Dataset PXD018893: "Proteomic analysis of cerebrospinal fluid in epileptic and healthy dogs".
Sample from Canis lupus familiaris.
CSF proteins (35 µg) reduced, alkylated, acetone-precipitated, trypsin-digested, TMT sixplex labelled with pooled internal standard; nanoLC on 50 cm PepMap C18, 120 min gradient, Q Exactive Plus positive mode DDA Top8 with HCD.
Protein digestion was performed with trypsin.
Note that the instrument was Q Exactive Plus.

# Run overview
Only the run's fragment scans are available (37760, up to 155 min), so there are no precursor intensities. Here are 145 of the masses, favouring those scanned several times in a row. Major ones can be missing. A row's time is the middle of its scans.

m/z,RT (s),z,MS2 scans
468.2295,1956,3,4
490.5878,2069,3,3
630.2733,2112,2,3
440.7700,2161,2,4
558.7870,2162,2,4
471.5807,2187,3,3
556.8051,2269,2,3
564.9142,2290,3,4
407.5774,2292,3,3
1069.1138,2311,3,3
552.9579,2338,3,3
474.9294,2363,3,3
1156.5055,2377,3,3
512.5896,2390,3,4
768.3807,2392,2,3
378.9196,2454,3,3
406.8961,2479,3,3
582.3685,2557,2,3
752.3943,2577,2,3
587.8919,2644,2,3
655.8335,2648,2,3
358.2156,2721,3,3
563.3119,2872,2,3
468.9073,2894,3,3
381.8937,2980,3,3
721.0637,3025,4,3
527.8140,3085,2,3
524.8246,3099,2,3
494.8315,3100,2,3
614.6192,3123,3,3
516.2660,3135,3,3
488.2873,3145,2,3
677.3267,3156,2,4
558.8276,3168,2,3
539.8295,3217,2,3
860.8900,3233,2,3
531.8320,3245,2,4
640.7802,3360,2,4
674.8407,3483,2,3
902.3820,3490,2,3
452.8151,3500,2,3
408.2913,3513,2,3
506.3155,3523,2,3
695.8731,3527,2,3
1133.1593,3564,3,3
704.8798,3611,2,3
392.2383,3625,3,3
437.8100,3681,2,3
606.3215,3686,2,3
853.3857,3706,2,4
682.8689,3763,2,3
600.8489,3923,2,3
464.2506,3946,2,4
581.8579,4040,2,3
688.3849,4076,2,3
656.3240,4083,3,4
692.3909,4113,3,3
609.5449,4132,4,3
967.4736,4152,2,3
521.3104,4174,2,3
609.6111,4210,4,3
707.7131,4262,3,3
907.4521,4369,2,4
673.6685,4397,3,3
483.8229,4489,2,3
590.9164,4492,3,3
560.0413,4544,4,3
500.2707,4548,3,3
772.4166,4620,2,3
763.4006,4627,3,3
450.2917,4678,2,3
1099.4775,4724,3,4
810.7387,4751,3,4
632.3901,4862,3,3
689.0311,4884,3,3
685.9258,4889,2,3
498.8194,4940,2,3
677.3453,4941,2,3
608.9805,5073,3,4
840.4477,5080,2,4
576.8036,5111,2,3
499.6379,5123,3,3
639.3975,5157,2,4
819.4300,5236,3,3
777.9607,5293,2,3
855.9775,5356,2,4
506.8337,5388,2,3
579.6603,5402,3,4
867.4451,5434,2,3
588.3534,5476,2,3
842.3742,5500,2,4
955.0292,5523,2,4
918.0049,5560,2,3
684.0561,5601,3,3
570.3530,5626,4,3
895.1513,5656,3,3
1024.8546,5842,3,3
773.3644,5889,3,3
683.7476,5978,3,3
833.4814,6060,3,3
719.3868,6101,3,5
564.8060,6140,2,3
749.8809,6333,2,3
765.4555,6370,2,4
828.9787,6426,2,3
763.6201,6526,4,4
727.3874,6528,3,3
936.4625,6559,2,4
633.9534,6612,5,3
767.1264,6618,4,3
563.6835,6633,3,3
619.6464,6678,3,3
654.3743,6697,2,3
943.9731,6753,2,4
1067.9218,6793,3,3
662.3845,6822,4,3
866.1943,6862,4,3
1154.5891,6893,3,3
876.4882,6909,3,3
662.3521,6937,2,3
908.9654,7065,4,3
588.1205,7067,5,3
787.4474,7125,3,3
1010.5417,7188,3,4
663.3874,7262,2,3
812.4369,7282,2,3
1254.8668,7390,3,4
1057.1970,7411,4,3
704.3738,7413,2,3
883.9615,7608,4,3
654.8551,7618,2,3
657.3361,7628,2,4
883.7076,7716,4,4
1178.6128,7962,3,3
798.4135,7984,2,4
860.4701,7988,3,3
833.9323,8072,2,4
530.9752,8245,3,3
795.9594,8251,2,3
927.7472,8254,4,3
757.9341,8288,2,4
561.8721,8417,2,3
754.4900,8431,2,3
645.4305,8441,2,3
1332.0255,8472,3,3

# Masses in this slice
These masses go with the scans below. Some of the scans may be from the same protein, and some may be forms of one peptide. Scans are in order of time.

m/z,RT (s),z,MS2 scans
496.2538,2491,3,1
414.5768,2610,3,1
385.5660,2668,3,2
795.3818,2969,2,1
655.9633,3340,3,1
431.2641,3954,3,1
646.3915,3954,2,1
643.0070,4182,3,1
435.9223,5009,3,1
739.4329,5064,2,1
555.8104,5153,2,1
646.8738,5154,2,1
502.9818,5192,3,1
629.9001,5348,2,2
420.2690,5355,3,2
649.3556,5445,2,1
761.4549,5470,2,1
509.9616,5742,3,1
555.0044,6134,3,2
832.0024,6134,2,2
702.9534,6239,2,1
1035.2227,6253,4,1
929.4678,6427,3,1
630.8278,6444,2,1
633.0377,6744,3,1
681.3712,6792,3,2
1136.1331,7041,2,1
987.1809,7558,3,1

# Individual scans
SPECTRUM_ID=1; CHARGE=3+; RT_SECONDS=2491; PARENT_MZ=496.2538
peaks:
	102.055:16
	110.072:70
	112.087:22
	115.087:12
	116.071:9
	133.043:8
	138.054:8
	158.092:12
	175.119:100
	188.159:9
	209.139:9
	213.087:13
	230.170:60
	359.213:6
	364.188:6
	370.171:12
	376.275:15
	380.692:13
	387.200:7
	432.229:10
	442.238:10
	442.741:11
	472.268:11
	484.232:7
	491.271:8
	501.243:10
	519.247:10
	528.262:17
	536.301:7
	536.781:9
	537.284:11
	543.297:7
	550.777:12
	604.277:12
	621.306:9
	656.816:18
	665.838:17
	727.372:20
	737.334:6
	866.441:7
Candidate: [TMT6plex]-SDGDRPSGVPDR
P(correct): 99%
From: Ig-like domain-containing protein (A0A8I3PRL9)
Fragment ions: y1 at 175.119, y3 at 387.200, y5 at 543.297, y7 at 727.372, y7²⁺ at 364.188, y8²⁺ at 442.238, y10²⁺ at 528.262, b2 at 432.229, b4 at 604.277, b5²⁺ at 380.692, b8²⁺ at 501.243, b9²⁺ at 550.777, b11²⁺ at 656.816, y1-NH3 at 158.092, y3-NH3 at 370.171, y8-NH3 at 866.441, int. PD at 213.087, immonium R-NH3 at 112.087, whole tag at 230.170, y8²⁺+i at 442.741

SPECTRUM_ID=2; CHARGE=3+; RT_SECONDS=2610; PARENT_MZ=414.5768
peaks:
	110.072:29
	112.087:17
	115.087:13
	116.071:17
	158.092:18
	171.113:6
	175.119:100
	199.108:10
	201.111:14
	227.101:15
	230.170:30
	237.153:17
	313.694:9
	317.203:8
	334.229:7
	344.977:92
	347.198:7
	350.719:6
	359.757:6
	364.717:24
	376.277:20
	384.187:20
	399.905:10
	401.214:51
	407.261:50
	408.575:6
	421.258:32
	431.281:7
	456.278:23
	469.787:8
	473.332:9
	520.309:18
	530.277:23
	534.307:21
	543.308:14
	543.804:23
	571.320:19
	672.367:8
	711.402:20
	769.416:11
Candidate: [TMT6plex]-SRPTGIPER
P(correct): 99%
From: Ig-like domain-containing protein (A0A8I3QB67)
Fragment ions: y1 at 175.119, y3 at 401.214, y3²⁺ at 201.111, y5 at 571.320, y6 at 672.367, y7 at 769.416, b1 at 317.203, b2²⁺ at 237.153, b5²⁺ at 364.717, b6²⁺ at 421.258, b7²⁺ at 469.787, b8²⁺ at 534.307, y1-NH3 at 158.092, y3-NH3 at 384.187, b2-NH3 at 456.278, b5-NH3 at 711.402, p-H2O³⁺ at 408.575, int. GI at 171.113, int. PT at 199.108, int. PE at 227.101, immonium R-NH3 at 112.087, whole tag at 230.170

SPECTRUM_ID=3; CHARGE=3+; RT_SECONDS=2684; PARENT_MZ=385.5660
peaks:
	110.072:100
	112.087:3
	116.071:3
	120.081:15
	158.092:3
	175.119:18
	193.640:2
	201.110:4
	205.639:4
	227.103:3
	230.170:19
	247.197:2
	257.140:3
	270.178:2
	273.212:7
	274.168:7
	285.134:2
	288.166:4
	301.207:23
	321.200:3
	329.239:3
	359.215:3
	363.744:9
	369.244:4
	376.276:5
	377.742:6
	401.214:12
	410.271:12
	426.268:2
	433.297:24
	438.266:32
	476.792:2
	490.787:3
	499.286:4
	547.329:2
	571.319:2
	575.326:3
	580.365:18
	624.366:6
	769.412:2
Against scan 2, the neutral mass is about 87.03 Da lighter. Recurring here: that scan's y1, y3, y3²⁺, y5 and y7. Shifted by that mass, divided by the ion's charge: that scan's b2²⁺ to 193.640 (b1²⁺ here), b5²⁺ to 321.200 (b4²⁺ here), b6²⁺ to 377.742 (b5²⁺ here), b7²⁺ to 426.268 (b6²⁺ here), b8²⁺ to 490.787 (b7²⁺ here).
Candidate: [TMT6plex]-RPTGIPER
P(correct): 99%
From: Ig-like domain-containing protein (A0A8I3QB67)
Fragment ions: y1 at 175.119, y3 at 401.214, y3²⁺ at 201.110, y5 at 571.319, y7 at 769.412, b1²⁺ at 193.640, b4²⁺ at 321.200, b5²⁺ at 377.742, b6²⁺ at 426.268, b7²⁺ at 490.787, y1-NH3 at 158.092, b4-NH3 at 624.366, immonium R-NH3 at 112.087, whole tag at 230.170

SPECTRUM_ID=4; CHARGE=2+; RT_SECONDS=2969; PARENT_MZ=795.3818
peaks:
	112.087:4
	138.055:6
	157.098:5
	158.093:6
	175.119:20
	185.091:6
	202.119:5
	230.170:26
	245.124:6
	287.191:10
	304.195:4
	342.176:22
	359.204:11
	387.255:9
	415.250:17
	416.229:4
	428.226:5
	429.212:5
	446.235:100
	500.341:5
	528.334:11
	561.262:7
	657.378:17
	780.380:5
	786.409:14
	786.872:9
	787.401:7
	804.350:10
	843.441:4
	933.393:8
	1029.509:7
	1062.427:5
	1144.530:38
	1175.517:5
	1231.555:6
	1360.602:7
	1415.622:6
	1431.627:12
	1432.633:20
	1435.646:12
Candidate: [TMT6plex]-GQLEEGGEDSPSR
P(correct): 99%
From: Serpin family D member 1 (SERPIND1, A0A8I3PPY1)
Fragment ions: y1 at 175.119, y3 at 359.204, y4 at 446.235, y5 at 561.262, y8 at 804.350, y9 at 933.393, y10 at 1062.427, y11 at 1175.517, b1 at 287.191, b2 at 415.250, b3 at 528.334, b4 at 657.378, b6 at 843.441, b8 at 1029.509, b9 at 1144.530, b10 at 1231.555, y1-NH3 at 158.093, y2-NH3 at 245.124, y3-NH3 at 342.176, y4-H2O at 428.226, y4-NH3 at 429.212, a2 at 387.255, a3 at 500.341, p-NH3²⁺ at 786.872, int. SP-CO at 157.098, int. SP at 185.091, immonium R-NH3 at 112.087, whole tag at 230.170

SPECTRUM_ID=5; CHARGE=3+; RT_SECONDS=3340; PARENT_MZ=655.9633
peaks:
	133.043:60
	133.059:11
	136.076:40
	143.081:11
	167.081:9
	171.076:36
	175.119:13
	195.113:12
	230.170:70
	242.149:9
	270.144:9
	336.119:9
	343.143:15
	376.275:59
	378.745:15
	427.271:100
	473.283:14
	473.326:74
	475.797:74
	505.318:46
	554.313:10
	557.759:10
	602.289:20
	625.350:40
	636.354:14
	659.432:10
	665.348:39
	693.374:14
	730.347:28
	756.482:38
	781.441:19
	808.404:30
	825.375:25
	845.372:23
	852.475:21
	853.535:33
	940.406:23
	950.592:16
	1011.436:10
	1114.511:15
Candidate: none found

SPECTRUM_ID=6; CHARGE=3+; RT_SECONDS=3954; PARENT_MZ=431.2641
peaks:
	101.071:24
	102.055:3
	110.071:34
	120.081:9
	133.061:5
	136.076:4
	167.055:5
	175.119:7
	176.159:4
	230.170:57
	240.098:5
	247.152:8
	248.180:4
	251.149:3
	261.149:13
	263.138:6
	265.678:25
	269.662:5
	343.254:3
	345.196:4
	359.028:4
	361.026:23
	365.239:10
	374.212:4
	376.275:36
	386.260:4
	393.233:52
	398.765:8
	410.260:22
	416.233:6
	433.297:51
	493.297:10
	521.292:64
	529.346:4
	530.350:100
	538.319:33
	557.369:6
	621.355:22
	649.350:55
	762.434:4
Candidate: [TMT6plex]-YQQLPGK[TMT6plex]
P(correct): 99%
From: Ig-like domain-containing protein (A0A8I3PRL9)
Fragment ions: y1 at 376.275, y2 at 433.297, y3 at 530.350, y3²⁺ at 265.678, b1 at 393.233, b2 at 521.292, b3 at 649.350, b4 at 762.434, a1 at 365.239, a2 at 493.297, a3 at 621.355, immonium Q at 101.071, immonium Y at 136.076, whole tag at 230.170

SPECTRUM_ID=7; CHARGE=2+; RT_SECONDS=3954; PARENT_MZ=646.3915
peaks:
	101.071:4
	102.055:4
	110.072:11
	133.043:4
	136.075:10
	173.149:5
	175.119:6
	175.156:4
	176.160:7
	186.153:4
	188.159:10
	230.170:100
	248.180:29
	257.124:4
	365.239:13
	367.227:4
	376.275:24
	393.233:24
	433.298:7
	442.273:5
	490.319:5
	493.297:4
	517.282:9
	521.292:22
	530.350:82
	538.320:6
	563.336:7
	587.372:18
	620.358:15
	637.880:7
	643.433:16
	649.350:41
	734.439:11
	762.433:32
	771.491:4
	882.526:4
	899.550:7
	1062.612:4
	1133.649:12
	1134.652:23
The same neutral mass as scan 6, in a different charge state and at about the same time. Shared peaks include that scan's b1, b2, b3, b4, y1, y2 and y3.
Candidate: [TMT6plex]-YQQLPGK[TMT6plex]
P(correct): 99%
From: Ig-like domain-containing protein (A0A8I3PRL9)
Fragment ions: y1 at 376.275, y2 at 433.298, y3 at 530.350, y4 at 643.433, y5 at 771.491, y6 at 899.550, b1 at 393.233, b2 at 521.292, b3 at 649.350, b4 at 762.433, y6-NH3 at 882.526, a1 at 365.239, a2 at 493.297, a4 at 734.439, p-NH3²⁺ at 637.880, int. QQ at 257.124, immonium Q at 101.071, immonium Y at 136.075, whole tag at 230.170

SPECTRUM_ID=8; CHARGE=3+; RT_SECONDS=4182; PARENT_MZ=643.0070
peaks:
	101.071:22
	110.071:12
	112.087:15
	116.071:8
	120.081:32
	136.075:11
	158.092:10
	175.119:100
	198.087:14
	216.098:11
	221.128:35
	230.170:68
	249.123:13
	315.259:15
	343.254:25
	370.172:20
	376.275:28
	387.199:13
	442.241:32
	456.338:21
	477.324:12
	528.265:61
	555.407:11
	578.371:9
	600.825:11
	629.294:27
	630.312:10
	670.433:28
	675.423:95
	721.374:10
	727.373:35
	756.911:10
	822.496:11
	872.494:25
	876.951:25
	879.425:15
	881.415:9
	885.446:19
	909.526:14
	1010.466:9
Compared with scan 1, this peptide measures about 440.26 Da heavier. Recurring here: scan 1's y1, y3, y7, y8²⁺ and y10²⁺. Moved by the same mass, divided by the ion's charge: that scan's b2 to 872.494 (b6 here), b5²⁺ to 600.825 (b9²⁺ here), b8²⁺ to 721.374 (b12²⁺ here), b11²⁺ to 876.951 (b15²⁺ here).
Candidate: [TMT6plex]-LLVDSDGDRPSGVPDR
P(correct): 99%
From: Ig-like domain-containing protein (A0A8I3PRL9)
Fragment ions: y1 at 175.119, y3 at 387.199, y7 at 727.373, y8²⁺ at 442.241, y10²⁺ at 528.265, y12²⁺ at 629.294, b1 at 343.254, b2 at 456.338, b3 at 555.407, b4 at 670.433, b6 at 872.494, b9²⁺ at 600.825, b12²⁺ at 721.374, b15²⁺ at 876.951, y1-NH3 at 158.092, y3-NH3 at 370.172, a1 at 315.259, immonium R-NH3 at 112.087, whole tag at 230.170

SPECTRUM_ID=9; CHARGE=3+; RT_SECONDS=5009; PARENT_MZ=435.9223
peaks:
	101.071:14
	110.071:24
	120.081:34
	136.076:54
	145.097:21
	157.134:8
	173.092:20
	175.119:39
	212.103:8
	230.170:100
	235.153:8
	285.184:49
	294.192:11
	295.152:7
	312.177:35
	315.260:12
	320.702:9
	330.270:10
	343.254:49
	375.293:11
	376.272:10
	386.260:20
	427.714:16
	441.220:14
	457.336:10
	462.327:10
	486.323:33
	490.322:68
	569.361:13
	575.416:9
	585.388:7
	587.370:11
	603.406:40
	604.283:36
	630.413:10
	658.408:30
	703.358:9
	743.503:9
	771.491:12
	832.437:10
Candidate: [TMT6plex]-LFLVYEHR
P(correct): 99%
From: Serpin family D member 1 (SERPIND1, A0A8I3PPY1)
Fragment ions: y1 at 175.119, y2 at 312.177, y3 at 441.220, y4 at 604.283, y5 at 703.358, b1 at 343.254, b2 at 490.322, b3 at 603.406, y2-NH3 at 295.152, a1 at 315.260, a2 at 462.327, a3 at 575.416, immonium H at 110.071, immonium F at 120.081, immonium Y at 136.076, whole tag at 230.170

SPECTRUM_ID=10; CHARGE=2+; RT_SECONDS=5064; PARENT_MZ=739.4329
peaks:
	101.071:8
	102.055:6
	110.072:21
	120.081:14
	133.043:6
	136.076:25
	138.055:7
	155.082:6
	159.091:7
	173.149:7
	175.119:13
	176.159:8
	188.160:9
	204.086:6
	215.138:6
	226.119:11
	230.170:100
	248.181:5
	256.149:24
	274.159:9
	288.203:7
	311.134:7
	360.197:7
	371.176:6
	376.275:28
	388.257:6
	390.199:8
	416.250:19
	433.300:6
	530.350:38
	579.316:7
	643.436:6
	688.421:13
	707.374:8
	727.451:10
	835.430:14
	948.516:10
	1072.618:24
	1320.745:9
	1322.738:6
Compared with scan 6, this peptide measures about 186.08 Da heavier. Shared peaks include scan 6's y1, y2 and y3. Moved by the same mass: that scan's b1 to 579.316 (b2 here), b2 to 707.374 (b3 here), b3 to 835.430 (b4 here), b4 to 948.516 (b5 here).
Candidate: [TMT6plex]-WYQQLPGK[TMT6plex]
P(correct): 99%
From: Ig-like domain-containing protein (A0A8I3PRL9)
Fragment ions: y1 at 376.275, y2 at 433.300, y3 at 530.350, y4 at 643.436, b1 at 416.250, b2 at 579.316, b3 at 707.374, b4 at 835.430, b5 at 948.516, a1 at 388.257, immonium Q at 101.071, immonium Y at 136.076, immonium W at 159.091, whole tag at 230.170

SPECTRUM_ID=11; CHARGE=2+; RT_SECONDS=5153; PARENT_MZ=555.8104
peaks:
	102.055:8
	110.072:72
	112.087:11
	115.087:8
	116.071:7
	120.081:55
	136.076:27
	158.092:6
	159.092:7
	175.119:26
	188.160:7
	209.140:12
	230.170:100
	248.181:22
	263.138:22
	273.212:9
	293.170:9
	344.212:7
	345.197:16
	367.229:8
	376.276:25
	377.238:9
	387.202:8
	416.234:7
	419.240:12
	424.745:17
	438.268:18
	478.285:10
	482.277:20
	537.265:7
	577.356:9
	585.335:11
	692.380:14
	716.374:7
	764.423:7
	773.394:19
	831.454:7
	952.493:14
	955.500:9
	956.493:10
Candidate: [TMT6plex]-FTVDRPF
P(correct): 95%
From: Serpin family D member 1 (SERPIND1, A0A8I3PPY1)
Fragment ions: y2 at 263.138, y3 at 419.240, b1 at 377.238, b2 at 478.285, b3 at 577.356, b4 at 692.380, b5²⁺ at 424.745, y6-H2O at 716.374, b5-NH3 at 831.454, b5-NH3²⁺ at 416.234, immonium R-NH3 at 112.087, immonium F at 120.081, whole tag at 230.170

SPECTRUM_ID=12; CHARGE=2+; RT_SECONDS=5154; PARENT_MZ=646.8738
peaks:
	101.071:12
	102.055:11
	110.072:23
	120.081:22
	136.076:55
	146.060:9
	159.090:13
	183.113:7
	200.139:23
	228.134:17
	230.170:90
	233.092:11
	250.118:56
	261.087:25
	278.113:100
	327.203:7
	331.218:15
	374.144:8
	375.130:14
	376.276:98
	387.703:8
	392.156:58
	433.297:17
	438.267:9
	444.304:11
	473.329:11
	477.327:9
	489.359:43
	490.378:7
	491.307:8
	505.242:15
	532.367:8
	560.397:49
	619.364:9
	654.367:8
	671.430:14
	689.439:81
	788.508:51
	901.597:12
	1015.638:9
Candidate: NYNLVEALK[TMT6plex]
P(correct): 99%
From: Serpin family D member 1 (SERPIND1, A0A8I3PPY1)
Fragment ions: y1 at 376.276, y2 at 489.359, y3 at 560.397, y4 at 689.439, y5 at 788.508, y6 at 901.597, y7 at 1015.638, b2 at 278.113, b3 at 392.156, b4 at 505.242, y4-H2O at 671.430, b2-NH3 at 261.087, b3-H2O at 374.144, b3-NH3 at 375.130, a2 at 250.118, int. NL-CO at 200.139, int. NL at 228.134, int. NLV at 327.203, immonium E at 102.055, immonium Y at 136.076, whole tag at 230.170

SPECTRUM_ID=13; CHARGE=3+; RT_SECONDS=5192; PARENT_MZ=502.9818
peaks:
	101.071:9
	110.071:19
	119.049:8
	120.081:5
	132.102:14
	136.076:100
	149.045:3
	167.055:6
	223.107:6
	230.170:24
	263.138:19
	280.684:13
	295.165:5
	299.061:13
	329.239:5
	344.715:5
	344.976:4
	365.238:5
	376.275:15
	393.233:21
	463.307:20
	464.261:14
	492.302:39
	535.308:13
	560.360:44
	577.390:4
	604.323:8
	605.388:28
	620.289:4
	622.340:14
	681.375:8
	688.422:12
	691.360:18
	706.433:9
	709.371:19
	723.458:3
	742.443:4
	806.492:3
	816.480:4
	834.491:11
Candidate: [TMT6plex]-YVLTQLPSK[TMT6plex]
P(correct): 99%
From: Ig-like domain-containing protein (A0A8I3QB67)
Fragment ions: y1 at 376.275, y2 at 463.307, y3 at 560.360, y3²⁺ at 280.684, b1 at 393.233, b2 at 492.302, b3 at 605.388, b4 at 706.433, b5 at 834.491, b4-H2O at 688.422, b5-H2O at 816.480, a1 at 365.238, a3 at 577.390, a5 at 806.492, immonium Q at 101.071, immonium Y at 136.076, whole tag at 230.170

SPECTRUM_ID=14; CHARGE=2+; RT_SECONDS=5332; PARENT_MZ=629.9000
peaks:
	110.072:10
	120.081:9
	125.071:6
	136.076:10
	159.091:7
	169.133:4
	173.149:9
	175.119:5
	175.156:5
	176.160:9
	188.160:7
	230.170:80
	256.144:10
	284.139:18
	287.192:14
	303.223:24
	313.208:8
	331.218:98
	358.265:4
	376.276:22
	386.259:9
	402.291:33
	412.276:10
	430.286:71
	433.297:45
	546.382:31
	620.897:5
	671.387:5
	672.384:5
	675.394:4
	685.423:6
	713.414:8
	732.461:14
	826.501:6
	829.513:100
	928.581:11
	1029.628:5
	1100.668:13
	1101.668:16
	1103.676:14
Candidate: [TMT6plex]-TVPWLGK[TMT6plex]
P(correct): 99%
From: Cystatin domain-containing protein (A0A8C0P7S5)
Fragment ions: y1 at 376.276, y2 at 433.297, y3 at 546.382, y4 at 732.461, y5 at 829.513, y6 at 928.581, b1 at 331.218, b2 at 430.286, b4 at 713.414, b5 at 826.501, y1-H2O at 358.265, b2-H2O at 412.276, a1 at 303.223, a2 at 402.291, a4 at 685.423, p-H2O²⁺ at 620.897, int. PW-CO at 256.144, int. PW at 284.139, immonium W at 159.091, whole tag at 230.170

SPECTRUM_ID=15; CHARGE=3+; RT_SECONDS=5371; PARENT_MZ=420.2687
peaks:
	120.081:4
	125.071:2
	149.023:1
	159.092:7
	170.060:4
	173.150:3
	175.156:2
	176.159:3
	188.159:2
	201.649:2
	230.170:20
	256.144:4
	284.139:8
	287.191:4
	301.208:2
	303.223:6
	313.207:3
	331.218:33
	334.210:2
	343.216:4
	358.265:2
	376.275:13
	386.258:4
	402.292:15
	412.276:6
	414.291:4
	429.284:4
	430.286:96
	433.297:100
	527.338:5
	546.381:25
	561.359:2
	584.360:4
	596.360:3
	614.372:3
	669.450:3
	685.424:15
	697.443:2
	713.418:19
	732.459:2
The same neutral mass as scan 14, in a different charge state. Recurring here: scan 14's b1, b2, b4, y1, y2, y3 and y4.
Candidate: [TMT6plex]-TVPWLGK[TMT6plex]
P(correct): 99%
From: Cystatin domain-containing protein (A0A8C0P7S5)
Fragment ions: y1 at 376.275, y2 at 433.297, y3 at 546.381, y4 at 732.459, b1 at 331.218, b2 at 430.286, b3 at 527.338, b4 at 713.418, y1-H2O at 358.265, b2-H2O at 412.276, a1 at 303.223, a2 at 402.292, a4 at 685.424, int. PW-CO at 256.144, int. PW at 284.139, immonium W at 159.092, whole tag at 230.170

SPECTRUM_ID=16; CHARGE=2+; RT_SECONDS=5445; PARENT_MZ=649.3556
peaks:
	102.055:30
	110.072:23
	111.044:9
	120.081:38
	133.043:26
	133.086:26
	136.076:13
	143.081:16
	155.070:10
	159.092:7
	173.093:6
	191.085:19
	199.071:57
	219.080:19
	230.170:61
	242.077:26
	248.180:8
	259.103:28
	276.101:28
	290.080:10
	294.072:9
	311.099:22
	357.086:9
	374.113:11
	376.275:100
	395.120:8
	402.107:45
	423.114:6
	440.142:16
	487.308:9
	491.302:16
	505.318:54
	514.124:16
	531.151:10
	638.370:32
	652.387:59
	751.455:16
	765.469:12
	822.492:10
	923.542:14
Candidate: SMGVTALFDK[TMT6plex]
P(correct): 99%
From: Serpin family D member 1 (SERPIND1, A0A8I3PPY1)
Fragment ions: y1 at 376.275, y2 at 491.302, y3 at 638.370, y4 at 751.455, y5 at 822.492, y6 at 923.542, b2 at 219.080, b3 at 276.101, a2 at 191.085, immonium F at 120.081, whole tag at 230.170

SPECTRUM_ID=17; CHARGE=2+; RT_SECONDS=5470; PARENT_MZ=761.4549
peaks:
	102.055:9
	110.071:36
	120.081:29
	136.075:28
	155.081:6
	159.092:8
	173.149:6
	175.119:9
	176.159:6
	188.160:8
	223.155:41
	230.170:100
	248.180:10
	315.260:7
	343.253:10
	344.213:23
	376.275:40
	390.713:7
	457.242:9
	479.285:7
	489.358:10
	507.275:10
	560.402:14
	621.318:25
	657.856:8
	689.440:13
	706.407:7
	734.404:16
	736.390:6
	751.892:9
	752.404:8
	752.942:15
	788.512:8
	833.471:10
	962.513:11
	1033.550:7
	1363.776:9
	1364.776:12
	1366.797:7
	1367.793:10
Against scan 12, this peptide measures about 229.16 Da heavier. Shared peaks include that scan's y1, y2, y4 and y5. Moved by the same mass: that scan's b2 to 507.275, b3 to 621.318, b4 to 734.404.
Candidate: [TMT6plex]-NYNLVEALK[TMT6plex]
P(correct): 99%
From: Serpin family D member 1 (SERPIND1, A0A8I3PPY1)
Fragment ions: y1 at 376.275, y2 at 489.358, y4 at 689.440, y5 at 788.512, b1 at 344.213, b2 at 507.275, b3 at 621.318, b4 at 734.404, b5 at 833.471, b6 at 962.513, b7 at 1033.550, a2 at 479.285, a4 at 706.407, p-NH3²⁺ at 752.942, immonium E at 102.055, immonium Y at 136.075, whole tag at 230.170

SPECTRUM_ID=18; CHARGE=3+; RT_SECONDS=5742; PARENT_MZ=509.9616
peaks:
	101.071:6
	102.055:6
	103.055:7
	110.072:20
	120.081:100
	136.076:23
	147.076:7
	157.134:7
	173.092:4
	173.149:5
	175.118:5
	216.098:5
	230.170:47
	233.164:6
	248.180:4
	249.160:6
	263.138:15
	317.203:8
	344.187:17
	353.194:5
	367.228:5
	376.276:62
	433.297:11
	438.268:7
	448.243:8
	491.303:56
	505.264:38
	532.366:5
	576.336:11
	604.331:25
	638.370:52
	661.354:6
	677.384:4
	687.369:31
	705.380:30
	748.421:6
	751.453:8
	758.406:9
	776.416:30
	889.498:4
Candidate: [TMT6plex]-SMGVTALFDK[TMT6plex] with an M+1 precursor
P(correct): 99%
From: Serpin family D member 1 (SERPIND1, A0A8I3PPY1)
Fragment ions: y1 at 376.276, y2 at 491.303, y3 at 638.370, y4 at 751.453, b1 at 317.203, b2 at 448.243, b3 at 505.264, b4 at 604.331, b5 at 705.380, b6 at 776.416, b7 at 889.498, y4-H2O²⁺ at 367.228, b5-H2O at 687.369, b6-H2O at 758.406, a4 at 576.336, a5 at 677.384, a6 at 748.421, int. TA at 173.092, immonium F at 120.081, whole tag at 230.170

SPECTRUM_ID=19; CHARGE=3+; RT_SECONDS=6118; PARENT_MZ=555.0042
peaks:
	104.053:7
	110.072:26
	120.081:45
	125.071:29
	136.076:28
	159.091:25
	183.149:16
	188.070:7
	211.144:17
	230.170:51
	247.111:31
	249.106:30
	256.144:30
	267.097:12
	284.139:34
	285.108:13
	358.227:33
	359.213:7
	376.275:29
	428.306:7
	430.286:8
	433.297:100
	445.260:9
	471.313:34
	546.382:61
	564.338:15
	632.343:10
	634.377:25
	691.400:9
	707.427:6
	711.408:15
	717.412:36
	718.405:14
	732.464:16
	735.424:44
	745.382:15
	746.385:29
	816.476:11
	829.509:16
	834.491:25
Against scan 14, the neutral mass is about 404.21 Da heavier. Recurring here: scan 14's y1, y2, y3, y4 and y5. Moved by the same mass: scan 14's b1 to 735.424 (b4 here), b2 to 834.491 (b5 here).
Candidate: [TMT6plex]-QIYTVPWLGK[TMT6plex]
P(correct): 99%
From: Cystatin domain-containing protein (A0A8C0P7S5)
Fragment ions: y1 at 376.275, y2 at 433.297, y3 at 546.382, y4 at 732.464, y5 at 829.509, b1 at 358.227, b2 at 471.313, b3 at 634.377, b4 at 735.424, b5 at 834.491, b4-H2O at 717.412, b5-H2O at 816.476, a4 at 707.427, int. PW-CO at 256.144, int. PW at 284.139, immonium Y at 136.076, immonium W at 159.091, whole tag at 230.170

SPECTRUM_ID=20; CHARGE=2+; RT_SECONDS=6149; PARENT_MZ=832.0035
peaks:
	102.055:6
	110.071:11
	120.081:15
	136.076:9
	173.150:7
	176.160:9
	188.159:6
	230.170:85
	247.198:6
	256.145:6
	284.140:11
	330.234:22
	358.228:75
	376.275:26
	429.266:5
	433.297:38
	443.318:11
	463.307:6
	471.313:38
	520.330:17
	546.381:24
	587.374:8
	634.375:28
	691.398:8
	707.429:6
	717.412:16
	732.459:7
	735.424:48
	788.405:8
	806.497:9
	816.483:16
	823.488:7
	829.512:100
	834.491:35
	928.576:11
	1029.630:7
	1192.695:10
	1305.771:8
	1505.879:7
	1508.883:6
The same neutral mass as scan 19, at another charge. The peaks in common include scan 19's b3, b4, b5, y1, y2, y3, y4 and y5.
Candidate: [TMT6plex]-QIYTVPWLGK[TMT6plex]
P(correct): 99%
From: Cystatin domain-containing protein (A0A8C0P7S5)
Fragment ions: y1 at 376.275, y2 at 433.297, y3 at 546.381, y4 at 732.459, y5 at 829.512, y6 at 928.576, y7 at 1029.630, y8 at 1192.695, y9 at 1305.771, b1 at 358.228, b2 at 471.313, b3 at 634.375, b4 at 735.424, b5 at 834.491, b4-H2O at 717.412, b5-H2O at 816.483, a1 at 330.234, a2 at 443.318, a4 at 707.429, a5 at 806.497, p-NH3²⁺ at 823.488, int. PW-CO at 256.145, int. PW at 284.140, immonium Y at 136.076, whole tag at 230.170

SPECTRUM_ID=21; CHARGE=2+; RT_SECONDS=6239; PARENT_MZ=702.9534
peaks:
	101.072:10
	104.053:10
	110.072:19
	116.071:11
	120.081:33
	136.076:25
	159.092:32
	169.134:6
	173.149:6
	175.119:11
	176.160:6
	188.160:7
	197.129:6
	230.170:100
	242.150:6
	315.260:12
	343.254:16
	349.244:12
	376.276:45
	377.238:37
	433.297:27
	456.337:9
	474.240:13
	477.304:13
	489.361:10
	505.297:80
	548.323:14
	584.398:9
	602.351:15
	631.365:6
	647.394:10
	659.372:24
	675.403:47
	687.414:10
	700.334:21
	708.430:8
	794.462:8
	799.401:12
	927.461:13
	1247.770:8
Candidate: [TMT6plex]-ILQLFQGK[TMT6plex]
P(correct): 99%
From: Serpin family D member 1 (SERPIND1, A0A8I3PPY1)
Fragment ions: y1 at 376.276, y2 at 433.297, y4 at 708.430, b1 at 343.254, b2 at 456.337, b3 at 584.398, a1 at 315.260, immonium Q at 101.072, immonium F at 120.081, whole tag at 230.170

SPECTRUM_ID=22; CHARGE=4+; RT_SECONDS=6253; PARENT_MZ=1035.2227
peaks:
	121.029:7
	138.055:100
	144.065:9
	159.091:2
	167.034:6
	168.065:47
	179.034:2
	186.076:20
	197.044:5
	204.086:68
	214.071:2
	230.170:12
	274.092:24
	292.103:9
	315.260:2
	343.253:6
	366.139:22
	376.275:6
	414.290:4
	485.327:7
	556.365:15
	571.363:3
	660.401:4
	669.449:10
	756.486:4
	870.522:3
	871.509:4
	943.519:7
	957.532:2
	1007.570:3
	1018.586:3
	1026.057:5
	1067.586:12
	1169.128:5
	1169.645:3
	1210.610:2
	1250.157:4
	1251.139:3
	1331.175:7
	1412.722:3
Candidate: [TMT6plex]-N[Glycan:HexNAc4Hex5NeuAc2]LSMSLLPADFHK[TMT6plex] with an M+2 precursor
P(correct): 90%
From: Serpin family D member 1 (SERPIND1, A0A8I3PPY1)
Fragment ions: y1 at 376.275, y3 at 660.401, y6 at 943.519, HexNAc fragment at 138.055, HexNAc fragment at 144.065, HexNAc-2H2O at 168.065, HexNAc-H2O at 186.076, HexNAc at 204.086, NeuAc-H2O at 274.092, NeuAc at 292.103, HexHexNAc at 366.139, Y1²⁺ at 1067.586, Y2²⁺ at 1169.128, Y3²⁺ at 1250.157, Y4²⁺ at 1331.175, whole tag at 230.170

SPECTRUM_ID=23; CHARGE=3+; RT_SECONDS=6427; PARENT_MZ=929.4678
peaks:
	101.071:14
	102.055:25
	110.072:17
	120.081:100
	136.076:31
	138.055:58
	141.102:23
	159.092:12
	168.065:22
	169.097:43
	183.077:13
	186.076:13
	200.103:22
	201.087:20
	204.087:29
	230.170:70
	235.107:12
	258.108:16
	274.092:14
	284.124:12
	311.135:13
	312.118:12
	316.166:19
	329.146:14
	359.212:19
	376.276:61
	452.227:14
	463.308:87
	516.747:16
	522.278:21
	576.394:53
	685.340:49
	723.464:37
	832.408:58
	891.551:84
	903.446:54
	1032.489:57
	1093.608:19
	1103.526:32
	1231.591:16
Candidate: [TMT6plex]-EYYFAEAQEADFSDPAFISK[TMT6plex]
P(correct): 90%
From: Serpin family D member 1 (SERPIND1, A0A8I3PPY1)
Fragment ions: y1 at 376.276, y2 at 463.308, y3 at 576.394, y4 at 723.464, y6 at 891.551, y8 at 1093.608, b1 at 359.212, b2 at 522.278, b3 at 685.340, b4 at 832.408, b5 at 903.446, b6 at 1032.489, b7 at 1103.526, b8 at 1231.591, int. PA-CO at 141.102, int. PA at 169.097, int. AE-H2O at 183.077, int. AQ at 200.103, int. AE at 201.087, int. FS at 235.107, int. QE at 258.108, int. DPA at 284.124, int. EAQ-H2O at 311.135, int. PAF at 316.166, int. EAQ at 329.146, immonium Q at 101.071, immonium E at 102.055, immonium F at 120.081, immonium Y at 136.076, whole tag at 230.170

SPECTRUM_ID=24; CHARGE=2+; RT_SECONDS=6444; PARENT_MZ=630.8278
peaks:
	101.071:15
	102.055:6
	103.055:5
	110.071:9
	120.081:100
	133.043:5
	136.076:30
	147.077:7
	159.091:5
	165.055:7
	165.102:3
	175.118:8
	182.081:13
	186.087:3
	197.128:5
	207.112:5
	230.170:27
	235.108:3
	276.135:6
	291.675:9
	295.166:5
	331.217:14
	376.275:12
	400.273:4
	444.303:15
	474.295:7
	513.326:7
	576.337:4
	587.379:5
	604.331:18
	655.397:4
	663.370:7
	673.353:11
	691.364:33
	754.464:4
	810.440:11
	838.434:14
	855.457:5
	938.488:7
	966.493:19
Candidate: [TMT6plex]-TLC[Carbamidomethyl]SFQIY
P(correct): 99%
From: Cystatin domain-containing protein (A0A8C0P7S5)
Fragment ions: y1 at 182.081, y2 at 295.166, b1 at 331.217, b2 at 444.303, b3 at 604.331, b4 at 691.364, b5 at 838.434, b6 at 966.493, b4-H2O at 673.353, a3 at 576.337, a4 at 663.370, a5 at 810.440, int. SF-CO at 207.112, int. SF at 235.108, int. FQ at 276.135, immonium Q at 101.071, immonium F at 120.081, immonium C(cam) at 133.043, immonium Y at 136.076, whole tag at 230.170

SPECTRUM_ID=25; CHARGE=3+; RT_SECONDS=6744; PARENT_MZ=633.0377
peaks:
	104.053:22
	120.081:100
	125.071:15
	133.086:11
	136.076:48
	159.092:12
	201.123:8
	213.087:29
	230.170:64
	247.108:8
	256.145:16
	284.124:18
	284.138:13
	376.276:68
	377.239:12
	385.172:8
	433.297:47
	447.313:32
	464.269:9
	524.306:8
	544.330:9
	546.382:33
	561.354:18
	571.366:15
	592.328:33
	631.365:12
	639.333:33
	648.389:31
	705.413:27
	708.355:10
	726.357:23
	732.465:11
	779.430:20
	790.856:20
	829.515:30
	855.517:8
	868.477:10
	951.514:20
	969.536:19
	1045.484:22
Against scan 20, this peptide measures about 234.10 Da heavier. Recurring here: that scan's y1, y2, y3, y4 and y5. Shifted by that mass: that scan's b1 to 592.328 (b3 here), b2 to 705.413 (b4 here), b3 to 868.477 (b5 here).
Candidate: [TMT6plex]-SFQIYTVPWLGK[TMT6plex]
P(correct): 98%
From: Cystatin domain-containing protein (A0A8C0P7S5)
Fragment ions: y1 at 376.276, y2 at 433.297, y3 at 546.382, y4 at 732.465, y5 at 829.515, b2 at 464.269, b3 at 592.328, b4 at 705.413, b5 at 868.477, b6-H2O at 951.514, int. TV at 201.123, int. PW-CO at 256.145, int. PW at 284.138, immonium F at 120.081, immonium Y at 136.076, immonium W at 159.092, whole tag at 230.170

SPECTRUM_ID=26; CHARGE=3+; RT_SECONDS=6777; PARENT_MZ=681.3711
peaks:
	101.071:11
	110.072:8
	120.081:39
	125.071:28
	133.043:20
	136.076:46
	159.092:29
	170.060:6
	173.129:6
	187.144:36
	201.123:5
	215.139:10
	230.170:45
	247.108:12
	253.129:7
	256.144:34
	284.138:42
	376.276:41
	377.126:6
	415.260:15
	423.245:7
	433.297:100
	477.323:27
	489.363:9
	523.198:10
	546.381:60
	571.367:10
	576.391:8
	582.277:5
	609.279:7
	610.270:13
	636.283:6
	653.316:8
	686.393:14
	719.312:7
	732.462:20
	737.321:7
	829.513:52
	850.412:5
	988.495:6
Compared with scan 25, this peptide measures about 145.00 Da heavier. The peaks in common include scan 25's y1, y2, y3, y4 and y5. Moved by the same mass: scan 25's b4 to 850.412 (b7 here).
Candidate: TLC[Carbamidomethyl]SFQIYTVPWLGK[TMT6plex]
P(correct): 99%
From: Cystatin domain-containing protein (A0A8C0P7S5)
Fragment ions: y1 at 376.276, y2 at 433.297, y3 at 546.381, y4 at 732.462, y5 at 829.513, y5²⁺ at 415.260, b2 at 215.139, b7 at 850.412, b6-H2O at 719.312, a2 at 187.144, int. TV-CO at 173.129, int. TV at 201.123, int. PW-CO at 256.144, int. PW at 284.138, int. C[Carbamidomethyl]SFQ at 523.198, immonium Q at 101.071, immonium F at 120.081, immonium C(cam) at 133.043, immonium Y at 136.076, immonium W at 159.092, whole tag at 230.170

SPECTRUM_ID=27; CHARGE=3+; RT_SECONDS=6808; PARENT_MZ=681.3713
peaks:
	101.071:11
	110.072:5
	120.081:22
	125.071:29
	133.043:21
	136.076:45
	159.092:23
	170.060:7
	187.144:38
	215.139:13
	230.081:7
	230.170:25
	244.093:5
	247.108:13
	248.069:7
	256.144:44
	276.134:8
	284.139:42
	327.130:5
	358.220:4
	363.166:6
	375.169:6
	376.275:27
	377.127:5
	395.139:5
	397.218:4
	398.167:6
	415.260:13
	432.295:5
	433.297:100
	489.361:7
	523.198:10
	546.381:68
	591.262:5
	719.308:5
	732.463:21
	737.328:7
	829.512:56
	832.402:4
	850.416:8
Same precursor as scan 26. Recurring here: that scan's b2, b7, y1, y2, y3, y4, y5 and y5²⁺.
Candidate: TLC[Carbamidomethyl]SFQIYTVPWLGK[TMT6plex]
P(correct): 99%
From: Cystatin domain-containing protein (A0A8C0P7S5)
Fragment ions: y1 at 376.275, y2 at 433.297, y3 at 546.381, y4 at 732.463, y5 at 829.512, y5²⁺ at 415.260, b2 at 215.139, b3 at 375.169, b6 at 737.328, b7 at 850.416, y4-NH3²⁺ at 358.220, b5-H2O at 591.262, b7-H2O at 832.402, a2 at 187.144, int. C[Carbamidomethyl]S at 248.069, int. PW-CO at 256.144, int. FQ at 276.134, int. PW at 284.139, int. SFQ at 363.166, int. C[Carbamidomethyl]SF-H2O at 377.127, int. C[Carbamidomethyl]SF at 395.139, int. C[Carbamidomethyl]SFQ at 523.198, immonium Q at 101.071, immonium F at 120.081, immonium C(cam) at 133.043, immonium Y at 136.076, immonium W at 159.092, whole tag at 230.170

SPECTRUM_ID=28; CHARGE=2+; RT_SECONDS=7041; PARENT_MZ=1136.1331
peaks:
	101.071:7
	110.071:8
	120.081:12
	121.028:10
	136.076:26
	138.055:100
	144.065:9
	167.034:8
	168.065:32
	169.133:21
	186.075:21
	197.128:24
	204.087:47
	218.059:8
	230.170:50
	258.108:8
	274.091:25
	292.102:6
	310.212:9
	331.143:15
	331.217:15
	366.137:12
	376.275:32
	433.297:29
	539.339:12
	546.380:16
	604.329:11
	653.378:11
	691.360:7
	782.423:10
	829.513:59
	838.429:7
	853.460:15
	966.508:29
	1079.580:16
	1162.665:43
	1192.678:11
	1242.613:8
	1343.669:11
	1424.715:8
Relative to scan 27, this peptide measures about 229.16 Da heavier. Shared peaks include scan 27's y1, y2, y3 and y5. Moved by the same mass: scan 27's b3 to 604.329, b6 to 966.508, b7 to 1079.580.
Candidate: [TMT6plex]-TLC[Carbamidomethyl]SFQIYTVPWLGK[TMT6plex]
P(correct): 99%
From: Cystatin domain-containing protein (A0A8C0P7S5)
Fragment ions: y1 at 376.275, y2 at 433.297, y3 at 546.380, y5 at 829.513, y8 at 1192.678, b1 at 331.217, b3 at 604.329, b4 at 691.360, b5 at 838.429, b6 at 966.508, b7 at 1079.580, b9 at 1343.669, immonium Q at 101.071, immonium F at 120.081, immonium Y at 136.076, whole tag at 230.170

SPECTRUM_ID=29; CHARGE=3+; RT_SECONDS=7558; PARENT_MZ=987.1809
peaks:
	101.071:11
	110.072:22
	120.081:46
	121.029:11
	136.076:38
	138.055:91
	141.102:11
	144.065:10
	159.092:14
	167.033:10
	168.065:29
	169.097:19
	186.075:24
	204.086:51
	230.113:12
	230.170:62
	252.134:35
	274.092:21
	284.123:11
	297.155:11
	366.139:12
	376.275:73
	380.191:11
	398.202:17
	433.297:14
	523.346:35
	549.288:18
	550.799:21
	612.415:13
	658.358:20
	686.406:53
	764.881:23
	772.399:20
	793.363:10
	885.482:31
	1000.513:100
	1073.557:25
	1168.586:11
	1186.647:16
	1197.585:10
Candidate: [TMT6plex]-DALENIDPATQMMILNC[Carbamidomethyl]IYFK[TMT6plex] with an M+1 precursor
P(correct): 99%
From: Serpin family D member 1 (SERPIND1, A0A8I3PPY1)
Fragment ions: y1 at 376.275, y2 at 523.346, y3 at 686.406, y6 at 1073.557, y7 at 1186.647, b4 at 658.358, b5 at 772.399, b6 at 885.482, b7 at 1000.513, b9 at 1168.586, int. PA-CO at 141.102, int. PA at 169.097, int. TQ at 230.113, int. DPA at 284.123, int. PATQ at 398.202, immonium Q at 101.071, immonium F at 120.081, immonium Y at 136.076, whole tag at 230.170

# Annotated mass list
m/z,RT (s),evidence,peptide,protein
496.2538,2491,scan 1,[TMT6plex]-SDGDRPSGVPDR,Ig-like domain-containing protein (A0A8I3PRL9)
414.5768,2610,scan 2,[TMT6plex]-SRPTGIPER,Ig-like domain-containing protein (A0A8I3QB67)
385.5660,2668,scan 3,[TMT6plex]-RPTGIPER,Ig-like domain-containing protein (A0A8I3QB67)
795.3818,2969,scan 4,[TMT6plex]-GQLEEGGEDSPSR,SERPIND1
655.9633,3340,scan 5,unknown,-
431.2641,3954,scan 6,[TMT6plex]-YQQLPGK[TMT6plex],Ig-like domain-containing protein (A0A8I3PRL9)
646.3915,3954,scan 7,[TMT6plex]-YQQLPGK[TMT6plex],Ig-like domain-containing protein (A0A8I3PRL9)
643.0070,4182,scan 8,[TMT6plex]-LLVDSDGDRPSGVPDR,Ig-like domain-containing protein (A0A8I3PRL9)
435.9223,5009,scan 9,[TMT6plex]-LFLVYEHR,SERPIND1
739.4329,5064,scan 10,[TMT6plex]-WYQQLPGK[TMT6plex],Ig-like domain-containing protein (A0A8I3PRL9)
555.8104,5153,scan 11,[TMT6plex]-FTVDRPF,SERPIND1
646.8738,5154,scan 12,NYNLVEALK[TMT6plex],SERPIND1
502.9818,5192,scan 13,[TMT6plex]-YVLTQLPSK[TMT6plex],Ig-like domain-containing protein (A0A8I3QB67)
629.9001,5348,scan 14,[TMT6plex]-TVPWLGK[TMT6plex],Cystatin domain-containing protein (A0A8C0P7S5)
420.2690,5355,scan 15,[TMT6plex]-TVPWLGK[TMT6plex],Cystatin domain-containing protein (A0A8C0P7S5)
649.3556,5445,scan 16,SMGVTALFDK[TMT6plex],SERPIND1
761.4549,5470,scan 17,[TMT6plex]-NYNLVEALK[TMT6plex],SERPIND1
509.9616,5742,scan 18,[TMT6plex]-SMGVTALFDK[TMT6plex] with an M+1 precursor,SERPIND1
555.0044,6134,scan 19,[TMT6plex]-QIYTVPWLGK[TMT6plex],Cystatin domain-containing protein (A0A8C0P7S5)
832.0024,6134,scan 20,[TMT6plex]-QIYTVPWLGK[TMT6plex],Cystatin domain-containing protein (A0A8C0P7S5)
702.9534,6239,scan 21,[TMT6plex]-ILQLFQGK[TMT6plex],SERPIND1
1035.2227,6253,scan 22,[TMT6plex]-N[Glycan:HexNAc4Hex5NeuAc2]LSMSLLPADFHK[TMT6plex] with an M+2 precursor,SERPIND1
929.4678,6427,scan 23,[TMT6plex]-EYYFAEAQEADFSDPAFISK[TMT6plex],SERPIND1
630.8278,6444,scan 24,[TMT6plex]-TLC[Carbamidomethyl]SFQIY,Cystatin domain-containing protein (A0A8C0P7S5)
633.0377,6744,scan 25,[TMT6plex]-SFQIYTVPWLGK[TMT6plex],Cystatin domain-containing protein (A0A8C0P7S5)
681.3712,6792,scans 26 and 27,TLC[Carbamidomethyl]SFQIYTVPWLGK[TMT6plex],Cystatin domain-containing protein (A0A8C0P7S5)
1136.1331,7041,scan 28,[TMT6plex]-TLC[Carbamidomethyl]SFQIYTVPWLGK[TMT6plex],Cystatin domain-containing protein (A0A8C0P7S5)
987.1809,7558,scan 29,[TMT6plex]-DALENIDPATQMMILNC[Carbamidomethyl]IYFK[TMT6plex] with an M+1 precursor,SERPIND1

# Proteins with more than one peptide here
- Scans 1, 6, 7, 8 and 10: 4 peptides of Ig-like domain-containing protein (A0A8I3PRL9). These scans cover residues 90-97 and 101-116 of its 172 residues.
- Scans 2, 3 and 13: 3 peptides of Ig-like domain-containing protein (A0A8I3QB67). These scans cover residues 21-29 and 71-79 of its 183 residues.
- Scans 4, 9, 11, 12, 16, 17, 18, 21, 22, 23 and 29: 9 peptides of Serpin family D member 1 (SERPIND1, A0A8I3PPY1). These scans cover residues 75-87, 98-110, 160-167, 289-308, 323-343, 449-467 and 516-530 of its 546 residues.
- Scans 14, 15, 19, 20, 24, 25, 26, 27 and 28: 5 peptides of Cystatin domain-containing protein (A0A8C0P7S5). These scans cover residues 279-293 of its 304 residues.